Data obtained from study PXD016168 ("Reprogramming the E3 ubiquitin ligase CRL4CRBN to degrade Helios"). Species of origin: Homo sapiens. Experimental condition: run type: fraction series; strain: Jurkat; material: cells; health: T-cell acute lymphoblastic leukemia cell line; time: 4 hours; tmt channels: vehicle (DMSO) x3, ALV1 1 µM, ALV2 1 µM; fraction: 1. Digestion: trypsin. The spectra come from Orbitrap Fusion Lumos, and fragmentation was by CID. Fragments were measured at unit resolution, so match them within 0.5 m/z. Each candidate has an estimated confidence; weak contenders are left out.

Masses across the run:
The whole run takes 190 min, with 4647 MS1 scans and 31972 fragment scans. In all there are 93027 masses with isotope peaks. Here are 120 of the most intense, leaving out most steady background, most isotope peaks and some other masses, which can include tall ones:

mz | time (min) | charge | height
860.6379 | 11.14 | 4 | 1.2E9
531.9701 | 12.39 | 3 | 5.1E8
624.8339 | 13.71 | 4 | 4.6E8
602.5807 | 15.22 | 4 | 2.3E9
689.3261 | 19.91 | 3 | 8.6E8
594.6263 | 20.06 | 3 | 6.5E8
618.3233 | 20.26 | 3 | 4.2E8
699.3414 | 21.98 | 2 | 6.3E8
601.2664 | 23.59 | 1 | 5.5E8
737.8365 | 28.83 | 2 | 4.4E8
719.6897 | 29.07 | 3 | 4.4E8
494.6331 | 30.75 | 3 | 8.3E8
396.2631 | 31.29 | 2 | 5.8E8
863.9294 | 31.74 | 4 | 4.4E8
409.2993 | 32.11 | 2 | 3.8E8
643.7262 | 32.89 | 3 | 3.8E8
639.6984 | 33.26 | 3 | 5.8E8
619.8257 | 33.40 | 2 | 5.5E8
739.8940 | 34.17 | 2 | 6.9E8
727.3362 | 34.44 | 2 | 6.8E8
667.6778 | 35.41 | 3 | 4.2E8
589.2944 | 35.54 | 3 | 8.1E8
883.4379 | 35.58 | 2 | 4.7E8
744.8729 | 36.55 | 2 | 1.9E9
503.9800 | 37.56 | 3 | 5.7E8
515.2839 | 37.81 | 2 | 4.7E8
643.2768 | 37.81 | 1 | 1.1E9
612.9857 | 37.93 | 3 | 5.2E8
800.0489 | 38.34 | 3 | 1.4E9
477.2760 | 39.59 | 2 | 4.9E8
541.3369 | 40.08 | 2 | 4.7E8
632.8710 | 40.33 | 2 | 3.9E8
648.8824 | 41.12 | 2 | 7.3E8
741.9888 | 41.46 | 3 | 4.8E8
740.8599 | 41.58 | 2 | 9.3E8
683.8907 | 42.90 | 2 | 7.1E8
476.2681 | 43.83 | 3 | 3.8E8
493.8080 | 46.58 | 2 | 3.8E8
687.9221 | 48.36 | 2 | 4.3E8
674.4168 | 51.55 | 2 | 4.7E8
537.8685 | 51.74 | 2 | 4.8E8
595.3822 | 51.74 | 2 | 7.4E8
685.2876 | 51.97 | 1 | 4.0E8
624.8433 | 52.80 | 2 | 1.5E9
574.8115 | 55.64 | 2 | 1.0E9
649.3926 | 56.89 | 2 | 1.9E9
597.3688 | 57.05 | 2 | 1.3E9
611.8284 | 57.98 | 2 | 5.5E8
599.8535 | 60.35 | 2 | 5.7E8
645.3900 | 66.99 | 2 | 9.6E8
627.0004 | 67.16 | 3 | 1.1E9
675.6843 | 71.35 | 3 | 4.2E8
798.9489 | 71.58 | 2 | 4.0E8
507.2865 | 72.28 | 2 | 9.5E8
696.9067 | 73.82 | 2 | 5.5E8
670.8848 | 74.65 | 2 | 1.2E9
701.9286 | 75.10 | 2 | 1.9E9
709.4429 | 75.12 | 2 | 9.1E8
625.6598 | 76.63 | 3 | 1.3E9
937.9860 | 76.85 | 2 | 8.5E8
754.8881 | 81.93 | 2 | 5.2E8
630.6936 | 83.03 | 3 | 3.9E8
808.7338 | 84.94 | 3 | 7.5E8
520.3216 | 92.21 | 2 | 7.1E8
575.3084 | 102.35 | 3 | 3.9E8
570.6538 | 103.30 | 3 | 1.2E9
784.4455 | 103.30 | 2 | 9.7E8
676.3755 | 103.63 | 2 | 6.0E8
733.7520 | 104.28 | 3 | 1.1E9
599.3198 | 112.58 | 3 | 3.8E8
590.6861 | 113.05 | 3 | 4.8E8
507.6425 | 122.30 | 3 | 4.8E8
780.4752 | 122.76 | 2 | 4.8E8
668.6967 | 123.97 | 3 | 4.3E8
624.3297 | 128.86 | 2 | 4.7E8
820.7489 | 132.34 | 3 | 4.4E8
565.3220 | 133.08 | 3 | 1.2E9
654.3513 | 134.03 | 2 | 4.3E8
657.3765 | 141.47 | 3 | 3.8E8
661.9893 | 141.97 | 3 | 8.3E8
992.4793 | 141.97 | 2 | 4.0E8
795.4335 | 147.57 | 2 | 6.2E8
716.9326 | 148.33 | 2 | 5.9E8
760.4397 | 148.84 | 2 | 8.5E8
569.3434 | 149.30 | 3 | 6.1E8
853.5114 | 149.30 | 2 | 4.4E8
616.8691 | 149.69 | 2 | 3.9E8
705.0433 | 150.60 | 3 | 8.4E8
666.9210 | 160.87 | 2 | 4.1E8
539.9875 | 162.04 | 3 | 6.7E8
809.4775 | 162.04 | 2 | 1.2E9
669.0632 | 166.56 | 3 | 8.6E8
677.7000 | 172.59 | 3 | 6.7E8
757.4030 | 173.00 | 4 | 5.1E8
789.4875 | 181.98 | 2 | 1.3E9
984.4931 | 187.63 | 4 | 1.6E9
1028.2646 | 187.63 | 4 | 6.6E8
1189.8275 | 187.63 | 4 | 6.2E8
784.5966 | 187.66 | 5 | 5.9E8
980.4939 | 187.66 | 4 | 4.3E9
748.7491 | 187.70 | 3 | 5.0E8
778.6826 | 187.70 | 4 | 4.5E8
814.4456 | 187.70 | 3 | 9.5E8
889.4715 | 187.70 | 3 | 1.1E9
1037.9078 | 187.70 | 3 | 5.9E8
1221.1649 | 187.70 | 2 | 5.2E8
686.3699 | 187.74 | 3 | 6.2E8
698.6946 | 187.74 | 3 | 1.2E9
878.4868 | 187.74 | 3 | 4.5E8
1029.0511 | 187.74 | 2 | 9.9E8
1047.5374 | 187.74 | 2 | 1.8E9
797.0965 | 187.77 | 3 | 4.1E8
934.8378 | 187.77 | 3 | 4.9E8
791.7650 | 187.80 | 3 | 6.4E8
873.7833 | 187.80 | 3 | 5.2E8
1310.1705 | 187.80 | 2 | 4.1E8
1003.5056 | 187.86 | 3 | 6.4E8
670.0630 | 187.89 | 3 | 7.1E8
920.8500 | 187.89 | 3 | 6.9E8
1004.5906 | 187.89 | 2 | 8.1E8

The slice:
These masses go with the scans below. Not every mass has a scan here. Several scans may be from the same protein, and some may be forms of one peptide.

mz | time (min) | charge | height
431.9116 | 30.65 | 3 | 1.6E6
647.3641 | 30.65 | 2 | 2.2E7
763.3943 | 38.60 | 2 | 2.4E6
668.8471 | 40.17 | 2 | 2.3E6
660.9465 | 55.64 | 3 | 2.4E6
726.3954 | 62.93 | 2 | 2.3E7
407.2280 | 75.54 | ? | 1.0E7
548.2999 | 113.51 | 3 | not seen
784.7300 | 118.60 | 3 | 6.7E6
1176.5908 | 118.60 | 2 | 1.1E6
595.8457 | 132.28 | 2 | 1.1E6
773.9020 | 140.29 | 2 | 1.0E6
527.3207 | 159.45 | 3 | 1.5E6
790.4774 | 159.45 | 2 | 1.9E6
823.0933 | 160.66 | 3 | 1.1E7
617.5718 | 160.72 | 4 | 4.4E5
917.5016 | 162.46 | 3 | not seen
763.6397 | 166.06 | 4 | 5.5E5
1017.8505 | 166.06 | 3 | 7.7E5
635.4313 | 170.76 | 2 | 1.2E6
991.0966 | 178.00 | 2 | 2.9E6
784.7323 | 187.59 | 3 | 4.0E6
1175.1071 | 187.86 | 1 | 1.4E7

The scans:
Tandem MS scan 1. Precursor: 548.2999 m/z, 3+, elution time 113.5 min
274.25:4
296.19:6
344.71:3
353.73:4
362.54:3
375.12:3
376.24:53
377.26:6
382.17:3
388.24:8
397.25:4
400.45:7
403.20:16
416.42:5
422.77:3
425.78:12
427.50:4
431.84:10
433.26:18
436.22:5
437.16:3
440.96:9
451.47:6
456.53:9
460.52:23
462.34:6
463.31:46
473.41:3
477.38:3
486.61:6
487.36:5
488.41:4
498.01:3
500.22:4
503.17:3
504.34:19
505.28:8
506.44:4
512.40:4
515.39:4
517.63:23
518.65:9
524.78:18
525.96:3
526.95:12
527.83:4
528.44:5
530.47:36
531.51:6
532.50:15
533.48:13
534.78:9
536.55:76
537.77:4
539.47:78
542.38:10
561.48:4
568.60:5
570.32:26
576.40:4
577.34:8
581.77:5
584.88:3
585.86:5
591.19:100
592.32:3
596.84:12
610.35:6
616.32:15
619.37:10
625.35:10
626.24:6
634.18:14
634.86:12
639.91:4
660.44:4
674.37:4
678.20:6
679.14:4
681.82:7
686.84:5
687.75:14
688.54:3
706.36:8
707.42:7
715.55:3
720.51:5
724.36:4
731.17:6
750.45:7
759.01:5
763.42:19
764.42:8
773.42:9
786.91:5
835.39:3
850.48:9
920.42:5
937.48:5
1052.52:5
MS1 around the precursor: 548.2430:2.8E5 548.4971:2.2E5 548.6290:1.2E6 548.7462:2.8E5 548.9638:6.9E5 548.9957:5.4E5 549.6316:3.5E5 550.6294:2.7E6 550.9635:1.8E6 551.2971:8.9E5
Fragment ions:
- y1, 376.24
- y2, 504.34
- y3, 591.19
- y4, 706.36
- y6²⁺, 440.96
- b2, 503.17
- b3, 616.32
- b4, 763.42
- b5, 850.48
- b5²⁺, 425.78
- b6, 937.48
- b7, 1052.52
- b7²⁺, 526.95
- b8²⁺, 570.32
- b9²⁺, 634.18
- y5-H2O²⁺, 388.24
- y6-H2O²⁺, 431.84
- b9-H2O²⁺, 625.35
- precursor-H2O³⁺, 542.38
- y1 M+1, 377.26
- y2 M+1, 505.28
- y3 M+1, 592.32
- b4 M+1, 764.42
Best candidate: (tmt)-SWLFSSDSQK(tmt), 0.99

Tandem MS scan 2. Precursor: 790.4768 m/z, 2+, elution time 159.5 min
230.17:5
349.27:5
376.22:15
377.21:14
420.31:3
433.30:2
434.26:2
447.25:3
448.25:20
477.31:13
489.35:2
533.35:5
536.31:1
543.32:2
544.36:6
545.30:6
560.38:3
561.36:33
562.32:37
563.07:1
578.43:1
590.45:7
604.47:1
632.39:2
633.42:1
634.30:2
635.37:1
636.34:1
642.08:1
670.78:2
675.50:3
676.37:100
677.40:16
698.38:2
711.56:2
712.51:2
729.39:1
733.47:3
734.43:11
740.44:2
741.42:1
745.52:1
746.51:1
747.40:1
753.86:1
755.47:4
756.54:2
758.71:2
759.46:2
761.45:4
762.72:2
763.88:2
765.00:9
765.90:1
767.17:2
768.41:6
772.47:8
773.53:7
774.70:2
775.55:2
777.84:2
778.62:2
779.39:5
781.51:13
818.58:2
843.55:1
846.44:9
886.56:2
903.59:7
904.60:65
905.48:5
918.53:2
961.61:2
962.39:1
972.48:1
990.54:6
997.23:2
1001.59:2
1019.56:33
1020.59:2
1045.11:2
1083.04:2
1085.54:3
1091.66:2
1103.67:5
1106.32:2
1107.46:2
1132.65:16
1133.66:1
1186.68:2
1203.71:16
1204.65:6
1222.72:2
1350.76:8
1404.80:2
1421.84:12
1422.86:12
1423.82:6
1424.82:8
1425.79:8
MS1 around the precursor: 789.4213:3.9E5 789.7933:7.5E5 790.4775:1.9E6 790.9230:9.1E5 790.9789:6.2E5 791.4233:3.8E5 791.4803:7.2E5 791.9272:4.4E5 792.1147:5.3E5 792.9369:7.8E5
Fragment ions:
- y1, 376.22
- y2, 477.31
- y3, 590.45
- y4, 677.40
- y5, 734.43
- y7, 904.60
- y8, 1019.56
- y9, 1132.65
- y10, 1203.71
- b1, 377.21
- b2, 448.25
- b3, 561.36
- b4, 676.37
- b6, 846.44
- b7, 903.59
- b8, 990.54
- b9, 1103.67
- b10, 1204.65
- b3-NH3, 544.36
- b9-H2O, 1085.54
- a1, 349.27
- a2, 420.31
- a3, 533.35
- a5, 761.45
- precursor-H2O²⁺, 781.51
- y7 M+1, 905.48
- y8 M+1, 1020.59
- y9 M+1, 1133.66
Best candidate: (tmt)-FAIDIGGSLTK(tmt), 0.99

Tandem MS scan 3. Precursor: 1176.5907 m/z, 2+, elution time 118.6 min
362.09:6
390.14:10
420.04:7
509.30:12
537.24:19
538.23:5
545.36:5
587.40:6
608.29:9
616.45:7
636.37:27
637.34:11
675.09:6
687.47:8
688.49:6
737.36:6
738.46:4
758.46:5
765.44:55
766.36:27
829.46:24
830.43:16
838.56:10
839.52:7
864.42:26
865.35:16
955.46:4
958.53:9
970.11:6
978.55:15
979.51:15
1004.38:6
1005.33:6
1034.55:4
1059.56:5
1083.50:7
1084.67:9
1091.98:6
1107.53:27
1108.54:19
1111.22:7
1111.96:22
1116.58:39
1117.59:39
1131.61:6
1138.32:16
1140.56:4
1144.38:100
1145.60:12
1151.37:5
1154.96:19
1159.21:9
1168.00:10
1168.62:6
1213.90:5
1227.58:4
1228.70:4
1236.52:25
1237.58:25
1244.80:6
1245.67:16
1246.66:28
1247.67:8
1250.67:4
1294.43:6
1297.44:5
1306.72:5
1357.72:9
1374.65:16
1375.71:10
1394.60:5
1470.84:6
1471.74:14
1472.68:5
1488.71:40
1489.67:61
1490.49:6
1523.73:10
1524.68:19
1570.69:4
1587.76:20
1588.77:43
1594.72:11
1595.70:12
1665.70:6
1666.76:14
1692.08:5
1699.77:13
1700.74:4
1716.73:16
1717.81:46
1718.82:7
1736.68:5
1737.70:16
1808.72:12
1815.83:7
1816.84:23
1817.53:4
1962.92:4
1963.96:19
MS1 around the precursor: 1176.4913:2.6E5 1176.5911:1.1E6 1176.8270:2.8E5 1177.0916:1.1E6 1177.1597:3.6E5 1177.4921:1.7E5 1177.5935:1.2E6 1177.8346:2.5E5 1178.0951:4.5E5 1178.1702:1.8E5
Fragment ions:
- y5, 545.36
- y6, 616.45
- y7, 687.47
- y8, 758.46
- y9, 829.46
- y10, 958.53
- y11, 1059.56
- y12, 1116.58
- y13, 1245.67
- y14, 1374.65
- y15, 1488.71
- y16, 1587.76
- y17, 1716.73
- y18, 1815.83
- b1, 390.14
- b2, 537.24
- b3, 636.37
- b4, 765.44
- b5, 864.42
- b6, 978.55
- b7, 1107.53
- b8, 1236.52
- b10, 1394.60
- b11, 1523.73
- b12, 1594.72
- b13, 1665.70
- b14, 1736.68
- y13-H2O, 1227.58
- y14-NH3, 1357.72
- y15-NH3, 1471.74
- y16-NH3, 1570.69
- y17-NH3, 1699.77
- a1, 362.09
- a2, 509.30
- a3, 608.29
- a4, 737.36
- b2 M+1, 538.23
- b3 M+1, 637.34
- b4 M+1, 766.36
- y9 M+1, 830.43
- b5 M+1, 865.35
- b7 M+1, 1108.54
- y13-H2O M+1, 1228.70
- y14 M+1, 1375.71
- y15-NH3 M+1, 1472.68
- b12 M+1, 1595.70
- y17-NH3 M+1, 1700.74
Best candidate: (tmt)-C(cam)FVEVNEEGTEAAAATAVVR, 0.99

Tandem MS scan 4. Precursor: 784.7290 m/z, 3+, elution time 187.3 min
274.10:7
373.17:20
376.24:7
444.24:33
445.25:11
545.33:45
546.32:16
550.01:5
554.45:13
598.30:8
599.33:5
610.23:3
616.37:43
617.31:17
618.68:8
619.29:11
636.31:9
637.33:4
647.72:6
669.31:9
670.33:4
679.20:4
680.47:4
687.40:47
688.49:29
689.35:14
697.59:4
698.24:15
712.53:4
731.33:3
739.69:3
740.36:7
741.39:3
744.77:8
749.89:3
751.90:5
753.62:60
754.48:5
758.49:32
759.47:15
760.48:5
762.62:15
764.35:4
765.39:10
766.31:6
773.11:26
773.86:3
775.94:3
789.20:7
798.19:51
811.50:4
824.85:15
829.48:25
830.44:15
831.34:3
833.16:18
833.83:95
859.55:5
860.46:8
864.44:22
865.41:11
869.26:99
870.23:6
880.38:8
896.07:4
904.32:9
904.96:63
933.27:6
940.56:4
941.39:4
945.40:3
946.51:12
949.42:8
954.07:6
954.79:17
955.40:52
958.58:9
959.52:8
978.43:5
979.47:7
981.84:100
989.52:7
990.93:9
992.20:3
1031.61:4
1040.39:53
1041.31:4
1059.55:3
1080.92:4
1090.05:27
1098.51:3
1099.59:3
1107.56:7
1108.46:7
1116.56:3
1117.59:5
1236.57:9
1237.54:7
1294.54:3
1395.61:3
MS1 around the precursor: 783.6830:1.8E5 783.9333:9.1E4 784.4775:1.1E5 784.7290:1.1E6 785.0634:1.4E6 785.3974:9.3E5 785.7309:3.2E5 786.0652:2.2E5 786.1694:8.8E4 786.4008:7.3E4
Same neutral mass as scan 3, in a different charge state, but 69 min later. Recurring here: scan 3's y5, y6, y7, y8, y9, y10, y11 and y12.
Fragment ions:
- y2, 274.10
- y3, 373.17
- y4, 444.24
- y5, 545.33
- y6, 616.37
- y7, 687.40
- y8, 758.49
- y9, 829.48
- y10, 958.58
- y11, 1059.55
- y12, 1116.56
- y15²⁺, 744.77
- y19²⁺, 981.84
- b3, 636.31
- b4, 765.39
- b5, 864.44
- b6, 978.43
- b7, 1107.56
- b7²⁺, 554.45
- b8, 1236.57
- b10²⁺, 698.24
- b11²⁺, 762.62
- b12²⁺, 798.19
- b13²⁺, 833.83
- b14²⁺, 869.26
- b15²⁺, 904.32
- b16²⁺, 955.40
- b17²⁺, 990.93
- b18²⁺, 1040.39
- y7-H2O, 669.31
- y9-H2O, 811.50
- y10-H2O, 940.56
- y12-NH3, 1099.59
- b11-H2O²⁺, 753.62
- b3-NH3 or b8²⁺, 619.29
- b13-H2O²⁺ or b13-NH3²⁺, 824.85
- y4 M+1, 445.25
- y5 M+1, 546.32
- y6 M+1, 617.31
- b3 M+1, 637.33
- y7-H2O M+1, 670.33
- y8 M+1, 759.47
- y9 M+1, 830.44
- b5 M+1, 865.41
- b8 M+1, 1237.54
Best candidate: (tmt)-C(cam)FVEVNEEGTEAAAATAVVR, 0.99

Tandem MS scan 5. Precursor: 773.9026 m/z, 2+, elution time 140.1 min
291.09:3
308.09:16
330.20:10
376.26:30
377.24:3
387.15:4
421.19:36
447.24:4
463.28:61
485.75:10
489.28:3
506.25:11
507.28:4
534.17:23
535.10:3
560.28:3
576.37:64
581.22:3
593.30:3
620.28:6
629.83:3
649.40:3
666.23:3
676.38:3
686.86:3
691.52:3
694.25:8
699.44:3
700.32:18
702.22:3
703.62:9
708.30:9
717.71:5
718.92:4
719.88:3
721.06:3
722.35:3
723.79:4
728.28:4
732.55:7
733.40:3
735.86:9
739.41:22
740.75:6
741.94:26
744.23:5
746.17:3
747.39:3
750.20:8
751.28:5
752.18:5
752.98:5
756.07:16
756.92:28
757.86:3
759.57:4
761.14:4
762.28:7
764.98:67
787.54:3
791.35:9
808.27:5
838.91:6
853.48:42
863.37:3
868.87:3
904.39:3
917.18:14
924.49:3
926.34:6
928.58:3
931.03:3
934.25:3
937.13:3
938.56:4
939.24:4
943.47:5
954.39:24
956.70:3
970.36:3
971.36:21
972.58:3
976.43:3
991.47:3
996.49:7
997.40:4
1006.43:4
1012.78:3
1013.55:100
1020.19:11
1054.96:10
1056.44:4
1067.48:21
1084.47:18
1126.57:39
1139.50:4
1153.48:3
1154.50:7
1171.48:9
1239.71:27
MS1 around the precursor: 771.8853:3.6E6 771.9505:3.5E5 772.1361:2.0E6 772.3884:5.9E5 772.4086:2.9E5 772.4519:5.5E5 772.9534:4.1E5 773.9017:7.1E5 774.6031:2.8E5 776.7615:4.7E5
Fragment ions:
- y1, 376.26
- y2, 463.28
- y3, 576.37
- y4, 739.41
- y5, 853.48
- y6, 1013.55
- y7, 1126.57
- y8, 1239.71
- y9²⁺, 700.32
- b2, 308.09
- b3, 421.19
- b4, 534.17
- b5, 694.25
- b6, 808.27
- b7, 971.36
- b8, 1084.47
- b9, 1171.48
- y6-NH3, 996.49
- b6-NH3, 791.35
- b7-NH3, 954.39
- b8-NH3, 1067.48
- b9-H2O, 1153.48
- b9-NH3, 1154.50
- a4, 506.25
- a8, 1056.44
- precursor-H2O²⁺, 764.98
- y1 M+1, 377.24
- b4 M+1, 535.10
- y6-NH3 M+1, 997.40
Best candidate: FC(cam)LIC(cam)NYLSK(tmt), 0.99

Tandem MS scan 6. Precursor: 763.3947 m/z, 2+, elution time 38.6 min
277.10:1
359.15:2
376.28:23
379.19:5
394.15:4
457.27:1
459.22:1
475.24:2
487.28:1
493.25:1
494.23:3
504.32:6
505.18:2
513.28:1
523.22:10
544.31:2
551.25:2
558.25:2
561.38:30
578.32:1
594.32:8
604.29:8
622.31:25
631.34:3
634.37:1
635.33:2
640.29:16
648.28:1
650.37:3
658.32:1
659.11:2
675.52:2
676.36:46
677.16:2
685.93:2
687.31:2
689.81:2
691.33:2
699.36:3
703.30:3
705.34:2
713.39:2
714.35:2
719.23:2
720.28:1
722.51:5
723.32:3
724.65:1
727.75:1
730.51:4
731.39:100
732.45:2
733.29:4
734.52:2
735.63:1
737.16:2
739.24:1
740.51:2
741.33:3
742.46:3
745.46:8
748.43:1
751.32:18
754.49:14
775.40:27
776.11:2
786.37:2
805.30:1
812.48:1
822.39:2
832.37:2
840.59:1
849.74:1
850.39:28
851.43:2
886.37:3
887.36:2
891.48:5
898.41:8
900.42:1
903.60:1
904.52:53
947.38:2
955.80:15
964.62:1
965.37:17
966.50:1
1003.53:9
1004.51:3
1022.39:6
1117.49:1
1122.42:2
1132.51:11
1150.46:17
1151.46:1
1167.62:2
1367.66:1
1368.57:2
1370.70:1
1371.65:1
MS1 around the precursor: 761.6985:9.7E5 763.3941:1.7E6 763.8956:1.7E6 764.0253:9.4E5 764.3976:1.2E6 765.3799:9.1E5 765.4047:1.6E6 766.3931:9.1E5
Fragment ions:
- y1, 376.28
- y2, 504.32
- y3, 561.38
- y4, 676.36
- y5, 775.40
- y6, 904.52
- y7, 1003.53
- y9²⁺, 640.29
- b3, 394.15
- b4, 523.22
- b5, 622.31
- b6, 751.32
- b7, 850.39
- b8, 965.37
- b9, 1022.39
- b10, 1150.46
- y3-NH3, 544.31
- y5-H2O²⁺, 379.19
- y6-H2O, 886.37
- y9-H2O²⁺, 631.34
- b5-H2O, 604.29
- b6-H2O, 733.29
- b7-H2O, 832.37
- b8-H2O, 947.38
- a5, 594.32
- a10, 1122.42
- y8 or b10-H2O, 1132.51
- precursor-H2O²⁺, 754.49
- b7 M+1, 851.43
- y6-H2O M+1, 887.36
- b8 M+1, 966.50
- b10 M+1, 1151.46
Best candidate: FVM(ox)EVEVDGQK(tmt), 0.99

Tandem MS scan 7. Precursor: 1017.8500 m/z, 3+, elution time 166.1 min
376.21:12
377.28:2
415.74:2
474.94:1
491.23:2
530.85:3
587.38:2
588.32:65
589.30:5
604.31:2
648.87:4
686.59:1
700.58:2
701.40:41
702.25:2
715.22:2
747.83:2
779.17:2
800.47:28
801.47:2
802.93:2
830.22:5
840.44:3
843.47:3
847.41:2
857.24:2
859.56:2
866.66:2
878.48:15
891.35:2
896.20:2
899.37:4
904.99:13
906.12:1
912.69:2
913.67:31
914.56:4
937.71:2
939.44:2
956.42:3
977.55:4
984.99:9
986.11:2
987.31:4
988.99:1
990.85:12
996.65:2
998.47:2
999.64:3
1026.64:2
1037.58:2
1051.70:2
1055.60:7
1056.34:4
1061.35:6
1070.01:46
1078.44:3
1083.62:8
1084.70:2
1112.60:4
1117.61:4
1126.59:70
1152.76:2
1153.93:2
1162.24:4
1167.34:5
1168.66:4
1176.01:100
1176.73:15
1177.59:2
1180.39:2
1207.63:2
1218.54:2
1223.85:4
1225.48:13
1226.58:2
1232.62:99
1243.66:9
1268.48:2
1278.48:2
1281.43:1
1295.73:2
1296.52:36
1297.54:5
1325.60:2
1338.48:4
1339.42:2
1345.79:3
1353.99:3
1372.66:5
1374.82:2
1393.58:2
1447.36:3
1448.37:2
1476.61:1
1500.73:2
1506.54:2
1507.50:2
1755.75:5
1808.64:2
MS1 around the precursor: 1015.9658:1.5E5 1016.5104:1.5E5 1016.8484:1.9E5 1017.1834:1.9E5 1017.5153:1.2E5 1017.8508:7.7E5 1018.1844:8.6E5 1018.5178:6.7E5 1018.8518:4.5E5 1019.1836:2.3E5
Fragment ions:
- y1, 376.21
- y3, 588.32
- y4, 701.40
- y5, 800.47
- y6, 913.67
- y7, 1026.64
- y8, 1083.62
- y9, 1243.66
- y10, 1372.66
- y11, 1500.73
- y14, 1755.75
- y14²⁺, 878.48
- b5, 830.22
- b5²⁺, 415.74
- b7, 1078.44
- b8, 1225.48
- b9, 1296.52
- b9²⁺, 648.87
- b13²⁺, 840.44
- b14, 1808.64
- b14²⁺, 904.99
- b15²⁺, 984.99
- b17²⁺, 1070.01
- b18²⁺, 1126.59
- b19²⁺, 1176.01
- b20²⁺, 1232.62
- b22²⁺, 1338.48
- b18-H2O²⁺, 1117.61
- y1 M+1, 377.28
- y3 M+1, 589.30
- y4 M+1, 702.25
- y5 M+1, 801.47
- y6 M+1, 914.56
- y8 M+1, 1084.70
- b8 M+1, 1226.58
- b9 M+1, 1297.54
Best candidate: (tmt)-TC(cam)SHDFTFAPTGQEC(cam)GLLVIPDK(tmt), 0.99

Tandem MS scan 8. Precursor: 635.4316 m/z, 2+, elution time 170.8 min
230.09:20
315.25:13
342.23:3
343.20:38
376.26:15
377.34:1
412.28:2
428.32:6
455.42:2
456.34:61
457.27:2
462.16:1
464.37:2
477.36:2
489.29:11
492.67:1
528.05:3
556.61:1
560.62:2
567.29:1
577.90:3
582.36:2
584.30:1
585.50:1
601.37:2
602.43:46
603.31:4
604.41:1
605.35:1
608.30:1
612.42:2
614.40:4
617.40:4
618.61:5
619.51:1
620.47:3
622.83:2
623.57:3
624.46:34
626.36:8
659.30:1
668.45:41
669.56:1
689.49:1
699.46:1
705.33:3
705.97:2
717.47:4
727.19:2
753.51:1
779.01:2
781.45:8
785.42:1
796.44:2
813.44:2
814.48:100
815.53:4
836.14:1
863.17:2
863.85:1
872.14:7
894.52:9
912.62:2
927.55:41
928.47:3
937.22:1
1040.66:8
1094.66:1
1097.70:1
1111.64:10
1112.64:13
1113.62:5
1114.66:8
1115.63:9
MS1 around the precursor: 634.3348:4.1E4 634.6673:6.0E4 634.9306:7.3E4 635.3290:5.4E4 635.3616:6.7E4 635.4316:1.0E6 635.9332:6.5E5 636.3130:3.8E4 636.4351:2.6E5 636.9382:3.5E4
Fragment ions:
- y1, 376.26
- y2, 489.29
- y3, 602.43
- y4, 717.47
- y5, 814.48
- y6, 927.55
- b1, 343.20
- b2, 456.34
- b4, 668.45
- b5, 781.45
- b6, 894.52
- a1, 315.25
- a2, 428.32
- precursor-H2O²⁺, 626.36
- y1 M+1, 377.34
- b2 M+1, 457.27
- y3 M+1, 603.31
- b4 M+1, 669.56
- y5 M+1, 815.53
- y6 M+1, 928.47
Best candidate: (tmt)-ILPDILK(tmt), 0.99

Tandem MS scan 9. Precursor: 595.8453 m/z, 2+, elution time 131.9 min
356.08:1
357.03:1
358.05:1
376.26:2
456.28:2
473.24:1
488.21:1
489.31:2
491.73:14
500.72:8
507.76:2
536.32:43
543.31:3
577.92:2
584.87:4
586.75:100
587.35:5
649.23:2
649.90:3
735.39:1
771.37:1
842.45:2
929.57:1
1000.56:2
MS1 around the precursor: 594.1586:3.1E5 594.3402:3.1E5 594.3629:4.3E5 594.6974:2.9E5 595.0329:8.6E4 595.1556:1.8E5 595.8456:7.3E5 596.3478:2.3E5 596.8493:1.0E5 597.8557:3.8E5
Fragment ions:
- b2, 456.28
- b6, 842.45
- b8, 1000.56
- precursor-H2O²⁺, 586.75
Best candidate: (tmt)-LLESVASAAT, 0.99

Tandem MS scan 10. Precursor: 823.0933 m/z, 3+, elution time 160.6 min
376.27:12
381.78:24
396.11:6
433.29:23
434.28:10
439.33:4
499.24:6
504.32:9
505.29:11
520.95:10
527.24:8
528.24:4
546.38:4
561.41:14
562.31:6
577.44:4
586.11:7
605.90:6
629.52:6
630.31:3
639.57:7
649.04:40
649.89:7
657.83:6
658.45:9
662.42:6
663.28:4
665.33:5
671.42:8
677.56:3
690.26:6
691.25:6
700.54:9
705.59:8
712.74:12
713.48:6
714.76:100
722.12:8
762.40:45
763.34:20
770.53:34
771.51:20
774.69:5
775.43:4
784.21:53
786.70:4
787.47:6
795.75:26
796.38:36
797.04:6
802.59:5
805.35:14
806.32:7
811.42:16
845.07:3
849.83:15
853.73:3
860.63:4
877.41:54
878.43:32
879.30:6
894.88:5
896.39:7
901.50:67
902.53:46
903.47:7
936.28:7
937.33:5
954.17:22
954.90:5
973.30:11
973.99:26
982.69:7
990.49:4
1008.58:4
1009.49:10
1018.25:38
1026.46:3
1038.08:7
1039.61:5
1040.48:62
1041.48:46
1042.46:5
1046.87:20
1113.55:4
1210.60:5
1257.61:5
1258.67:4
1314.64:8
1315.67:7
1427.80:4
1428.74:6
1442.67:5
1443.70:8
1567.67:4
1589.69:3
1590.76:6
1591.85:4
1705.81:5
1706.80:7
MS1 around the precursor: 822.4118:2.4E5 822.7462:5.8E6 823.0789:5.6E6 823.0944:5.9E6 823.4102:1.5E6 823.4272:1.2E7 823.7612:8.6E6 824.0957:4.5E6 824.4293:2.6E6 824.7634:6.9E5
Fragment ions:
- y1, 376.27
- y2, 505.29
- y3, 665.33
- y4, 762.40
- y4²⁺, 381.78
- y5, 877.41
- y6, 1040.48
- y6²⁺, 520.95
- y8, 1210.60
- y12²⁺, 784.21
- y13²⁺, 849.83
- b5, 671.42
- b6, 770.53
- b7, 901.50
- b9, 1113.55
- b11, 1257.61
- b11²⁺, 629.52
- b12, 1314.64
- b12²⁺, 657.83
- b13, 1427.80
- b13²⁺, 714.76
- b14, 1590.76
- b14²⁺, 796.38
- b15, 1705.81
- b18²⁺, 1046.87
- b12-H2O²⁺ or y9²⁺, 649.04
- y4 M+1, 763.34
- b6 M+1, 771.51
- y5 M+1, 878.43
- b7 M+1, 902.53
- y6 M+1, 1041.48
- b11 M+1, 1258.67
- b12 M+1, 1315.67
- b14 M+1, 1591.85
Best candidate: (tmt)-LASGIVMPDGSGIYDPC(cam)EK(tmt), 0.99

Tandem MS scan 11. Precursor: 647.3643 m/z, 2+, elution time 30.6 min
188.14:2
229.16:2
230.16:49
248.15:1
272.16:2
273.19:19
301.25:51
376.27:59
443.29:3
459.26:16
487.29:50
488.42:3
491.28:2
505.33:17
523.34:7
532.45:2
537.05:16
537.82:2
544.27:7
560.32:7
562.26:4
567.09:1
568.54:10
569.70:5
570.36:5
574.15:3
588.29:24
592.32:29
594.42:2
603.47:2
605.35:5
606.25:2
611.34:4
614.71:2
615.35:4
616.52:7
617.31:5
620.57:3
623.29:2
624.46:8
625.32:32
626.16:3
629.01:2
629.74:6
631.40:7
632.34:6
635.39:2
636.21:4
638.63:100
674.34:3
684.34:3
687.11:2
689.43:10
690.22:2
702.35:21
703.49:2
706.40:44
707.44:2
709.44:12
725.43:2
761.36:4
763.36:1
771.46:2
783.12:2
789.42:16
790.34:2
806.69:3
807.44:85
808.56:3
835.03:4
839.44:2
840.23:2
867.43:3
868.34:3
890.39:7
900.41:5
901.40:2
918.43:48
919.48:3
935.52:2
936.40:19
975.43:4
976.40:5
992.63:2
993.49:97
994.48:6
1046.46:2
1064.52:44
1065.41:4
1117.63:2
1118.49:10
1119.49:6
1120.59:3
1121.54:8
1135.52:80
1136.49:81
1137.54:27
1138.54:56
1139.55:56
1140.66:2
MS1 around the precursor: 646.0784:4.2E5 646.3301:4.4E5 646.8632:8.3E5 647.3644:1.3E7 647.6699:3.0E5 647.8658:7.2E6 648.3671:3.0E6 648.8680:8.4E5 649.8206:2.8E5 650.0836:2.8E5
Fragment ions:
- y1, 376.27
- y2, 505.33
- y3, 592.32
- y4, 706.40
- y5, 807.44
- y6, 993.49
- b1, 301.25
- b2, 487.29
- b3, 588.29
- b4, 702.35
- b5, 789.42
- b6, 918.43
- y4-NH3, 689.43
- y6-H2O, 975.43
- b3-H2O, 570.36
- b4-H2O, 684.34
- b5-H2O, 771.46
- b6-H2O, 900.41
- a1, 273.19
- a2, 459.26
- a3, 560.32
- a4, 674.34
- precursor-H2O²⁺, 638.63
- b2 M+1, 488.42
- b4 M+1, 703.49
- y4 M+1, 707.44
- y5 M+1, 808.56
- b6 M+1, 919.48
- y6 M+1, 994.48
Best candidate: (tmt)-AWTNSEK(tmt), 0.99

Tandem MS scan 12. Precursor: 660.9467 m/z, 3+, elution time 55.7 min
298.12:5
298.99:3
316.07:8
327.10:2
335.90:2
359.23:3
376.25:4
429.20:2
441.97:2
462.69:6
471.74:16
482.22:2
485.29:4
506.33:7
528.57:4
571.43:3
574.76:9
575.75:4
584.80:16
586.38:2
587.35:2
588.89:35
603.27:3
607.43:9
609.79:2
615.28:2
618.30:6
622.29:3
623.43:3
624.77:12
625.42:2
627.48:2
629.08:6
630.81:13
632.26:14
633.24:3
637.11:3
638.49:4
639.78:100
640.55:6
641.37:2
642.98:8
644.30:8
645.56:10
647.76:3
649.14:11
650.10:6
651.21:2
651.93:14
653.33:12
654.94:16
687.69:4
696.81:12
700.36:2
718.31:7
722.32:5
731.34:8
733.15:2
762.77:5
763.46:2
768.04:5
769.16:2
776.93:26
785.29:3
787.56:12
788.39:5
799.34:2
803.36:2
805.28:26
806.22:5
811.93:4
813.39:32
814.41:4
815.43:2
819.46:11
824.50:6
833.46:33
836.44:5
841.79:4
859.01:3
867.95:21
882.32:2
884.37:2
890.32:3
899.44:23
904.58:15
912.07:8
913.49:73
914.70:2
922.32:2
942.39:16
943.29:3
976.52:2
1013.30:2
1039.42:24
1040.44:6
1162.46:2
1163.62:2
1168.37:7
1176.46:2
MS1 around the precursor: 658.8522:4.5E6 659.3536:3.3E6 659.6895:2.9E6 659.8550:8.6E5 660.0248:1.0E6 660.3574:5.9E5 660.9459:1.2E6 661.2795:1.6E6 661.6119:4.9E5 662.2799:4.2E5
Fragment ions: nothing assigned
Best candidate: not identified

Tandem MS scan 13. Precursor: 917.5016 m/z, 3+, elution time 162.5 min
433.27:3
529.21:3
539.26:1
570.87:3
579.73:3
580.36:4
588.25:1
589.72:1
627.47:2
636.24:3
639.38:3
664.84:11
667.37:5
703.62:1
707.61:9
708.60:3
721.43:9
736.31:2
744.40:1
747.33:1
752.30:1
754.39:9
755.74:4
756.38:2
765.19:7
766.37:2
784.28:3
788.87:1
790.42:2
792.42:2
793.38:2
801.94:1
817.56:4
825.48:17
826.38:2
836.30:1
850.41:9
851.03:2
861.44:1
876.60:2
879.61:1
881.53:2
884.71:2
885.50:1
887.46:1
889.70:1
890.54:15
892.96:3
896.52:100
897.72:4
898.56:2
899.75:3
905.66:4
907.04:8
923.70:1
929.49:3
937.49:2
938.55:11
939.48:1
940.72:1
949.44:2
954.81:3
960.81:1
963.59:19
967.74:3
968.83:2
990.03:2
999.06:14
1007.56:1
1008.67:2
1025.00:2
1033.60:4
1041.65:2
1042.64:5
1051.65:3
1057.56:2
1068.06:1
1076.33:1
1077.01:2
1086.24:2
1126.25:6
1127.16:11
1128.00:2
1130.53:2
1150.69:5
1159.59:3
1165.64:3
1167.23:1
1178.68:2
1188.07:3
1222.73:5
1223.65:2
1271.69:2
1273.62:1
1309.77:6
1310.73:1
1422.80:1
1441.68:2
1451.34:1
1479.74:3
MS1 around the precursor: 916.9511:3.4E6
Fragment ions:
- y2, 433.27
- y3, 580.36
- y4, 667.37
- y5, 754.39
- y6, 825.48
- y7, 938.55
- y8, 1051.65
- y9, 1165.64
- y10, 1222.73
- y11, 1309.77
- b6, 792.42
- b7, 929.49
- b11²⁺, 664.84
- b15²⁺, 850.41
- b16²⁺, 907.04
- b17²⁺, 963.59
- b18²⁺, 999.06
- b19²⁺, 1042.64
- b20²⁺, 1086.24
- b21²⁺, 1159.59
- b22²⁺, 1188.07
- b5 or b12²⁺, 721.43
- y6 M+1, 826.38
- y7 M+1, 939.48
- y10 M+1, 1223.65
Best candidate: (tmt)-DVYGGAHQTLGLSGNLIASSFGK(tmt), 0.99

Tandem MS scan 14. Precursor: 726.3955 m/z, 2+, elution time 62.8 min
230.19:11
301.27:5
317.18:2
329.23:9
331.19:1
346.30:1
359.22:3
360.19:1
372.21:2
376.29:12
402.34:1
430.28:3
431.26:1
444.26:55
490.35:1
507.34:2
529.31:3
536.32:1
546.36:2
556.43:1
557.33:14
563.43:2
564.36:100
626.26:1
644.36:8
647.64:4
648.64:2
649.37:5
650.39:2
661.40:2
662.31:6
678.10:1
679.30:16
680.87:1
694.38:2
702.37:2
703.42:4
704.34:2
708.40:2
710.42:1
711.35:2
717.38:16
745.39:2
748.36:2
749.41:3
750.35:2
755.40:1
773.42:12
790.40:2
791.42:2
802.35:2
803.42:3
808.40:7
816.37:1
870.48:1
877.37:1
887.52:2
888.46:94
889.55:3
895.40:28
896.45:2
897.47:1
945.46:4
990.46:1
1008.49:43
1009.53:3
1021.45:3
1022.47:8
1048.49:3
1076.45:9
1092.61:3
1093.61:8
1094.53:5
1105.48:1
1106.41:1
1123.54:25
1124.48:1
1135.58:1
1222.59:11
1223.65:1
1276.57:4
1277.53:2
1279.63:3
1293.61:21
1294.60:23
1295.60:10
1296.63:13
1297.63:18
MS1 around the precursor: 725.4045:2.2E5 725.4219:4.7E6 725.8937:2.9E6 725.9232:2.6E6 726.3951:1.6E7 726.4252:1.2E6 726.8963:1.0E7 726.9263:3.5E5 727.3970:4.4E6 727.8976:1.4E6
Fragment ions:
- y1, 376.29
- y2, 507.34
- y3, 564.36
- y4, 679.30
- y5, 808.40
- y6, 895.40
- y7, 1008.49
- y8, 1123.54
- b1, 329.23
- b2, 444.26
- b3, 557.33
- b4, 644.36
- b5, 773.42
- b6, 888.46
- b7, 945.46
- b8, 1076.45
- y1-NH3, 359.22
- y4-NH3, 662.31
- y5-H2O, 790.40
- a1, 301.27
- a3, 529.31
- a8, 1048.49
- precursor-H2O²⁺, 717.38
- b6 M+1, 889.55
- y6 M+1, 896.45
- y7 M+1, 1009.53
- y8 M+1, 1124.48
Best candidate: (tmt)-VDISEDGMK(tmt), 0.99

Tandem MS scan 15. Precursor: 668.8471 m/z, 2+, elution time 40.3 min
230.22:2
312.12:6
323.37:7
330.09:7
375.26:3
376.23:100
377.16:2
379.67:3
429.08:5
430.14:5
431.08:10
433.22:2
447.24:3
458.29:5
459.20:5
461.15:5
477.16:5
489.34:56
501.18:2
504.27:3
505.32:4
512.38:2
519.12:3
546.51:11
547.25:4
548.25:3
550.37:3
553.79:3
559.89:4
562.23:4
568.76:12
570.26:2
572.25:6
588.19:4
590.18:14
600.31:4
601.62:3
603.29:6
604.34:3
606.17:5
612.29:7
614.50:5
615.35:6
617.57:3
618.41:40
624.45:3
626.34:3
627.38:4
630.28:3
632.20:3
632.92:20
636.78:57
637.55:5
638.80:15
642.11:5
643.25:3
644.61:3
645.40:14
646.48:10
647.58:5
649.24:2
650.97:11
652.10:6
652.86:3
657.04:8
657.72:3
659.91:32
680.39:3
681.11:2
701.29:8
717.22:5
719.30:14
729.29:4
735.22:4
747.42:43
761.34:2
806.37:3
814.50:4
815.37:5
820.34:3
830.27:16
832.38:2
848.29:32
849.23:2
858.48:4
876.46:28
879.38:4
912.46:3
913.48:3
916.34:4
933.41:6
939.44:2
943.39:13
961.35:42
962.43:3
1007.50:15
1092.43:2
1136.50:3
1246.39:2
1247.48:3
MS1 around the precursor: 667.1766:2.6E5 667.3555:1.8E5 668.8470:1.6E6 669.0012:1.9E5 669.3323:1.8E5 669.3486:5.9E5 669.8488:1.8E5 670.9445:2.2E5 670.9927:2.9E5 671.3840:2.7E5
Fragment ions:
- y1, 376.23
- y2, 489.34
- y4, 719.30
- b5, 618.41
- b6, 747.42
- b8, 961.35
- b6-H2O, 729.29
- b7-H2O, 830.27
- b8-H2O, 943.39
- y3 or a5, 590.18
- b7 or y5, 848.29
- precursor-H2O²⁺, 659.91
- y1 M+1, 377.16
- b8 M+1, 962.43
Best candidate: (ac)-M(ox)AEVEETLK(tmt), 0.95

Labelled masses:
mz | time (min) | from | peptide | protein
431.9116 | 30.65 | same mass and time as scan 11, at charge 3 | (tmt)-AWTNSEK(tmt) | SERPINB8
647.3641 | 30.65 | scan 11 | (tmt)-AWTNSEK(tmt) | SERPINB8
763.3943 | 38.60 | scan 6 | FVM(ox)EVEVDGQK(tmt) | ILF3 (or a close relative)
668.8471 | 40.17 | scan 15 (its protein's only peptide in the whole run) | (ac)-M(ox)AEVEETLK(tmt) | DYNLRB1 (or a close relative) (rests on one peptide)
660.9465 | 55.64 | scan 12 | unassigned | -
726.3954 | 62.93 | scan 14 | (tmt)-VDISEDGMK(tmt) | RFC5
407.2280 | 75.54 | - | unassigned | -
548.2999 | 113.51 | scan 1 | (tmt)-SWLFSSDSQK(tmt) | NSUN3
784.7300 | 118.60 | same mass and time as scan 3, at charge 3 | (tmt)-C(cam)FVEVNEEGTEAAAATAVVR | SERPINB8
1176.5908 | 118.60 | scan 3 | (tmt)-C(cam)FVEVNEEGTEAAAATAVVR | SERPINB8
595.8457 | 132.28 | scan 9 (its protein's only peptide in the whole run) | (tmt)-LLESVASAAT | RUBCNL (rests on one peptide)
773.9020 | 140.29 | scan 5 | FC(cam)LIC(cam)NYLSK(tmt) | RFC5
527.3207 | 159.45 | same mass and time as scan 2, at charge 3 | (tmt)-FAIDIGGSLTK(tmt) | PANK4
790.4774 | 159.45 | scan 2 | (tmt)-FAIDIGGSLTK(tmt) | PANK4
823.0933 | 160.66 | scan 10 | (tmt)-LASGIVMPDGSGIYDPC(cam)EK(tmt) | ILF3
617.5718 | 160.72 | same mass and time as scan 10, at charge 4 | (tmt)-LASGIVMPDGSGIYDPC(cam)EK(tmt) | ILF3
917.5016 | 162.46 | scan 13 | (tmt)-DVYGGAHQTLGLSGNLIASSFGK(tmt) | PANK4
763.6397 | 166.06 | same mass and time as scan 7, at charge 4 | (tmt)-TC(cam)SHDFTFAPTGQEC(cam)GLLVIPDK(tmt) | NSUN3
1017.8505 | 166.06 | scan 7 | (tmt)-TC(cam)SHDFTFAPTGQEC(cam)GLLVIPDK(tmt) | NSUN3
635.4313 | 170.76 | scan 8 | (tmt)-ILPDILK(tmt) | CBS
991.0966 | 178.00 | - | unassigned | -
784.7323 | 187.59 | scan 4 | (tmt)-C(cam)FVEVNEEGTEAAAATAVVR | SERPINB8
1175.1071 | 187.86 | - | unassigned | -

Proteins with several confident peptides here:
- Scans 1 and 7: 2 peptides of tRNA (cytosine(34)-C(5))-methyltransferase, mitochondrial (NSUN3, Q9H649). These scans cover residues 219-228 and 297-319 of its 340 residues.
- Scans 2 and 13: 2 peptides of 4'-phosphopantetheine phosphatase (PANK4, Q9NVE7). These scans cover residues 37-47 and 256-278 of its 773 residues.
- Scans 3, 4 and 11: 2 peptides of Serpin B8 (SERPINB8, P50452). These scans cover residues 252-258 and 317-336 of its 374 residues.
- Scans 5 and 14: 2 peptides of Replication factor C subunit 5 (RFC5, P40937). These scans cover residues 151-160 and 195-203 of its 340 residues.
- Scans 6 and 10: 2 peptides of Interleukin enhancer-binding factor 3 (ILF3, Q12906). These scans cover residues 279-297 and 555-565 of its 894 residues. 1 of the peptides could also come from a close relative.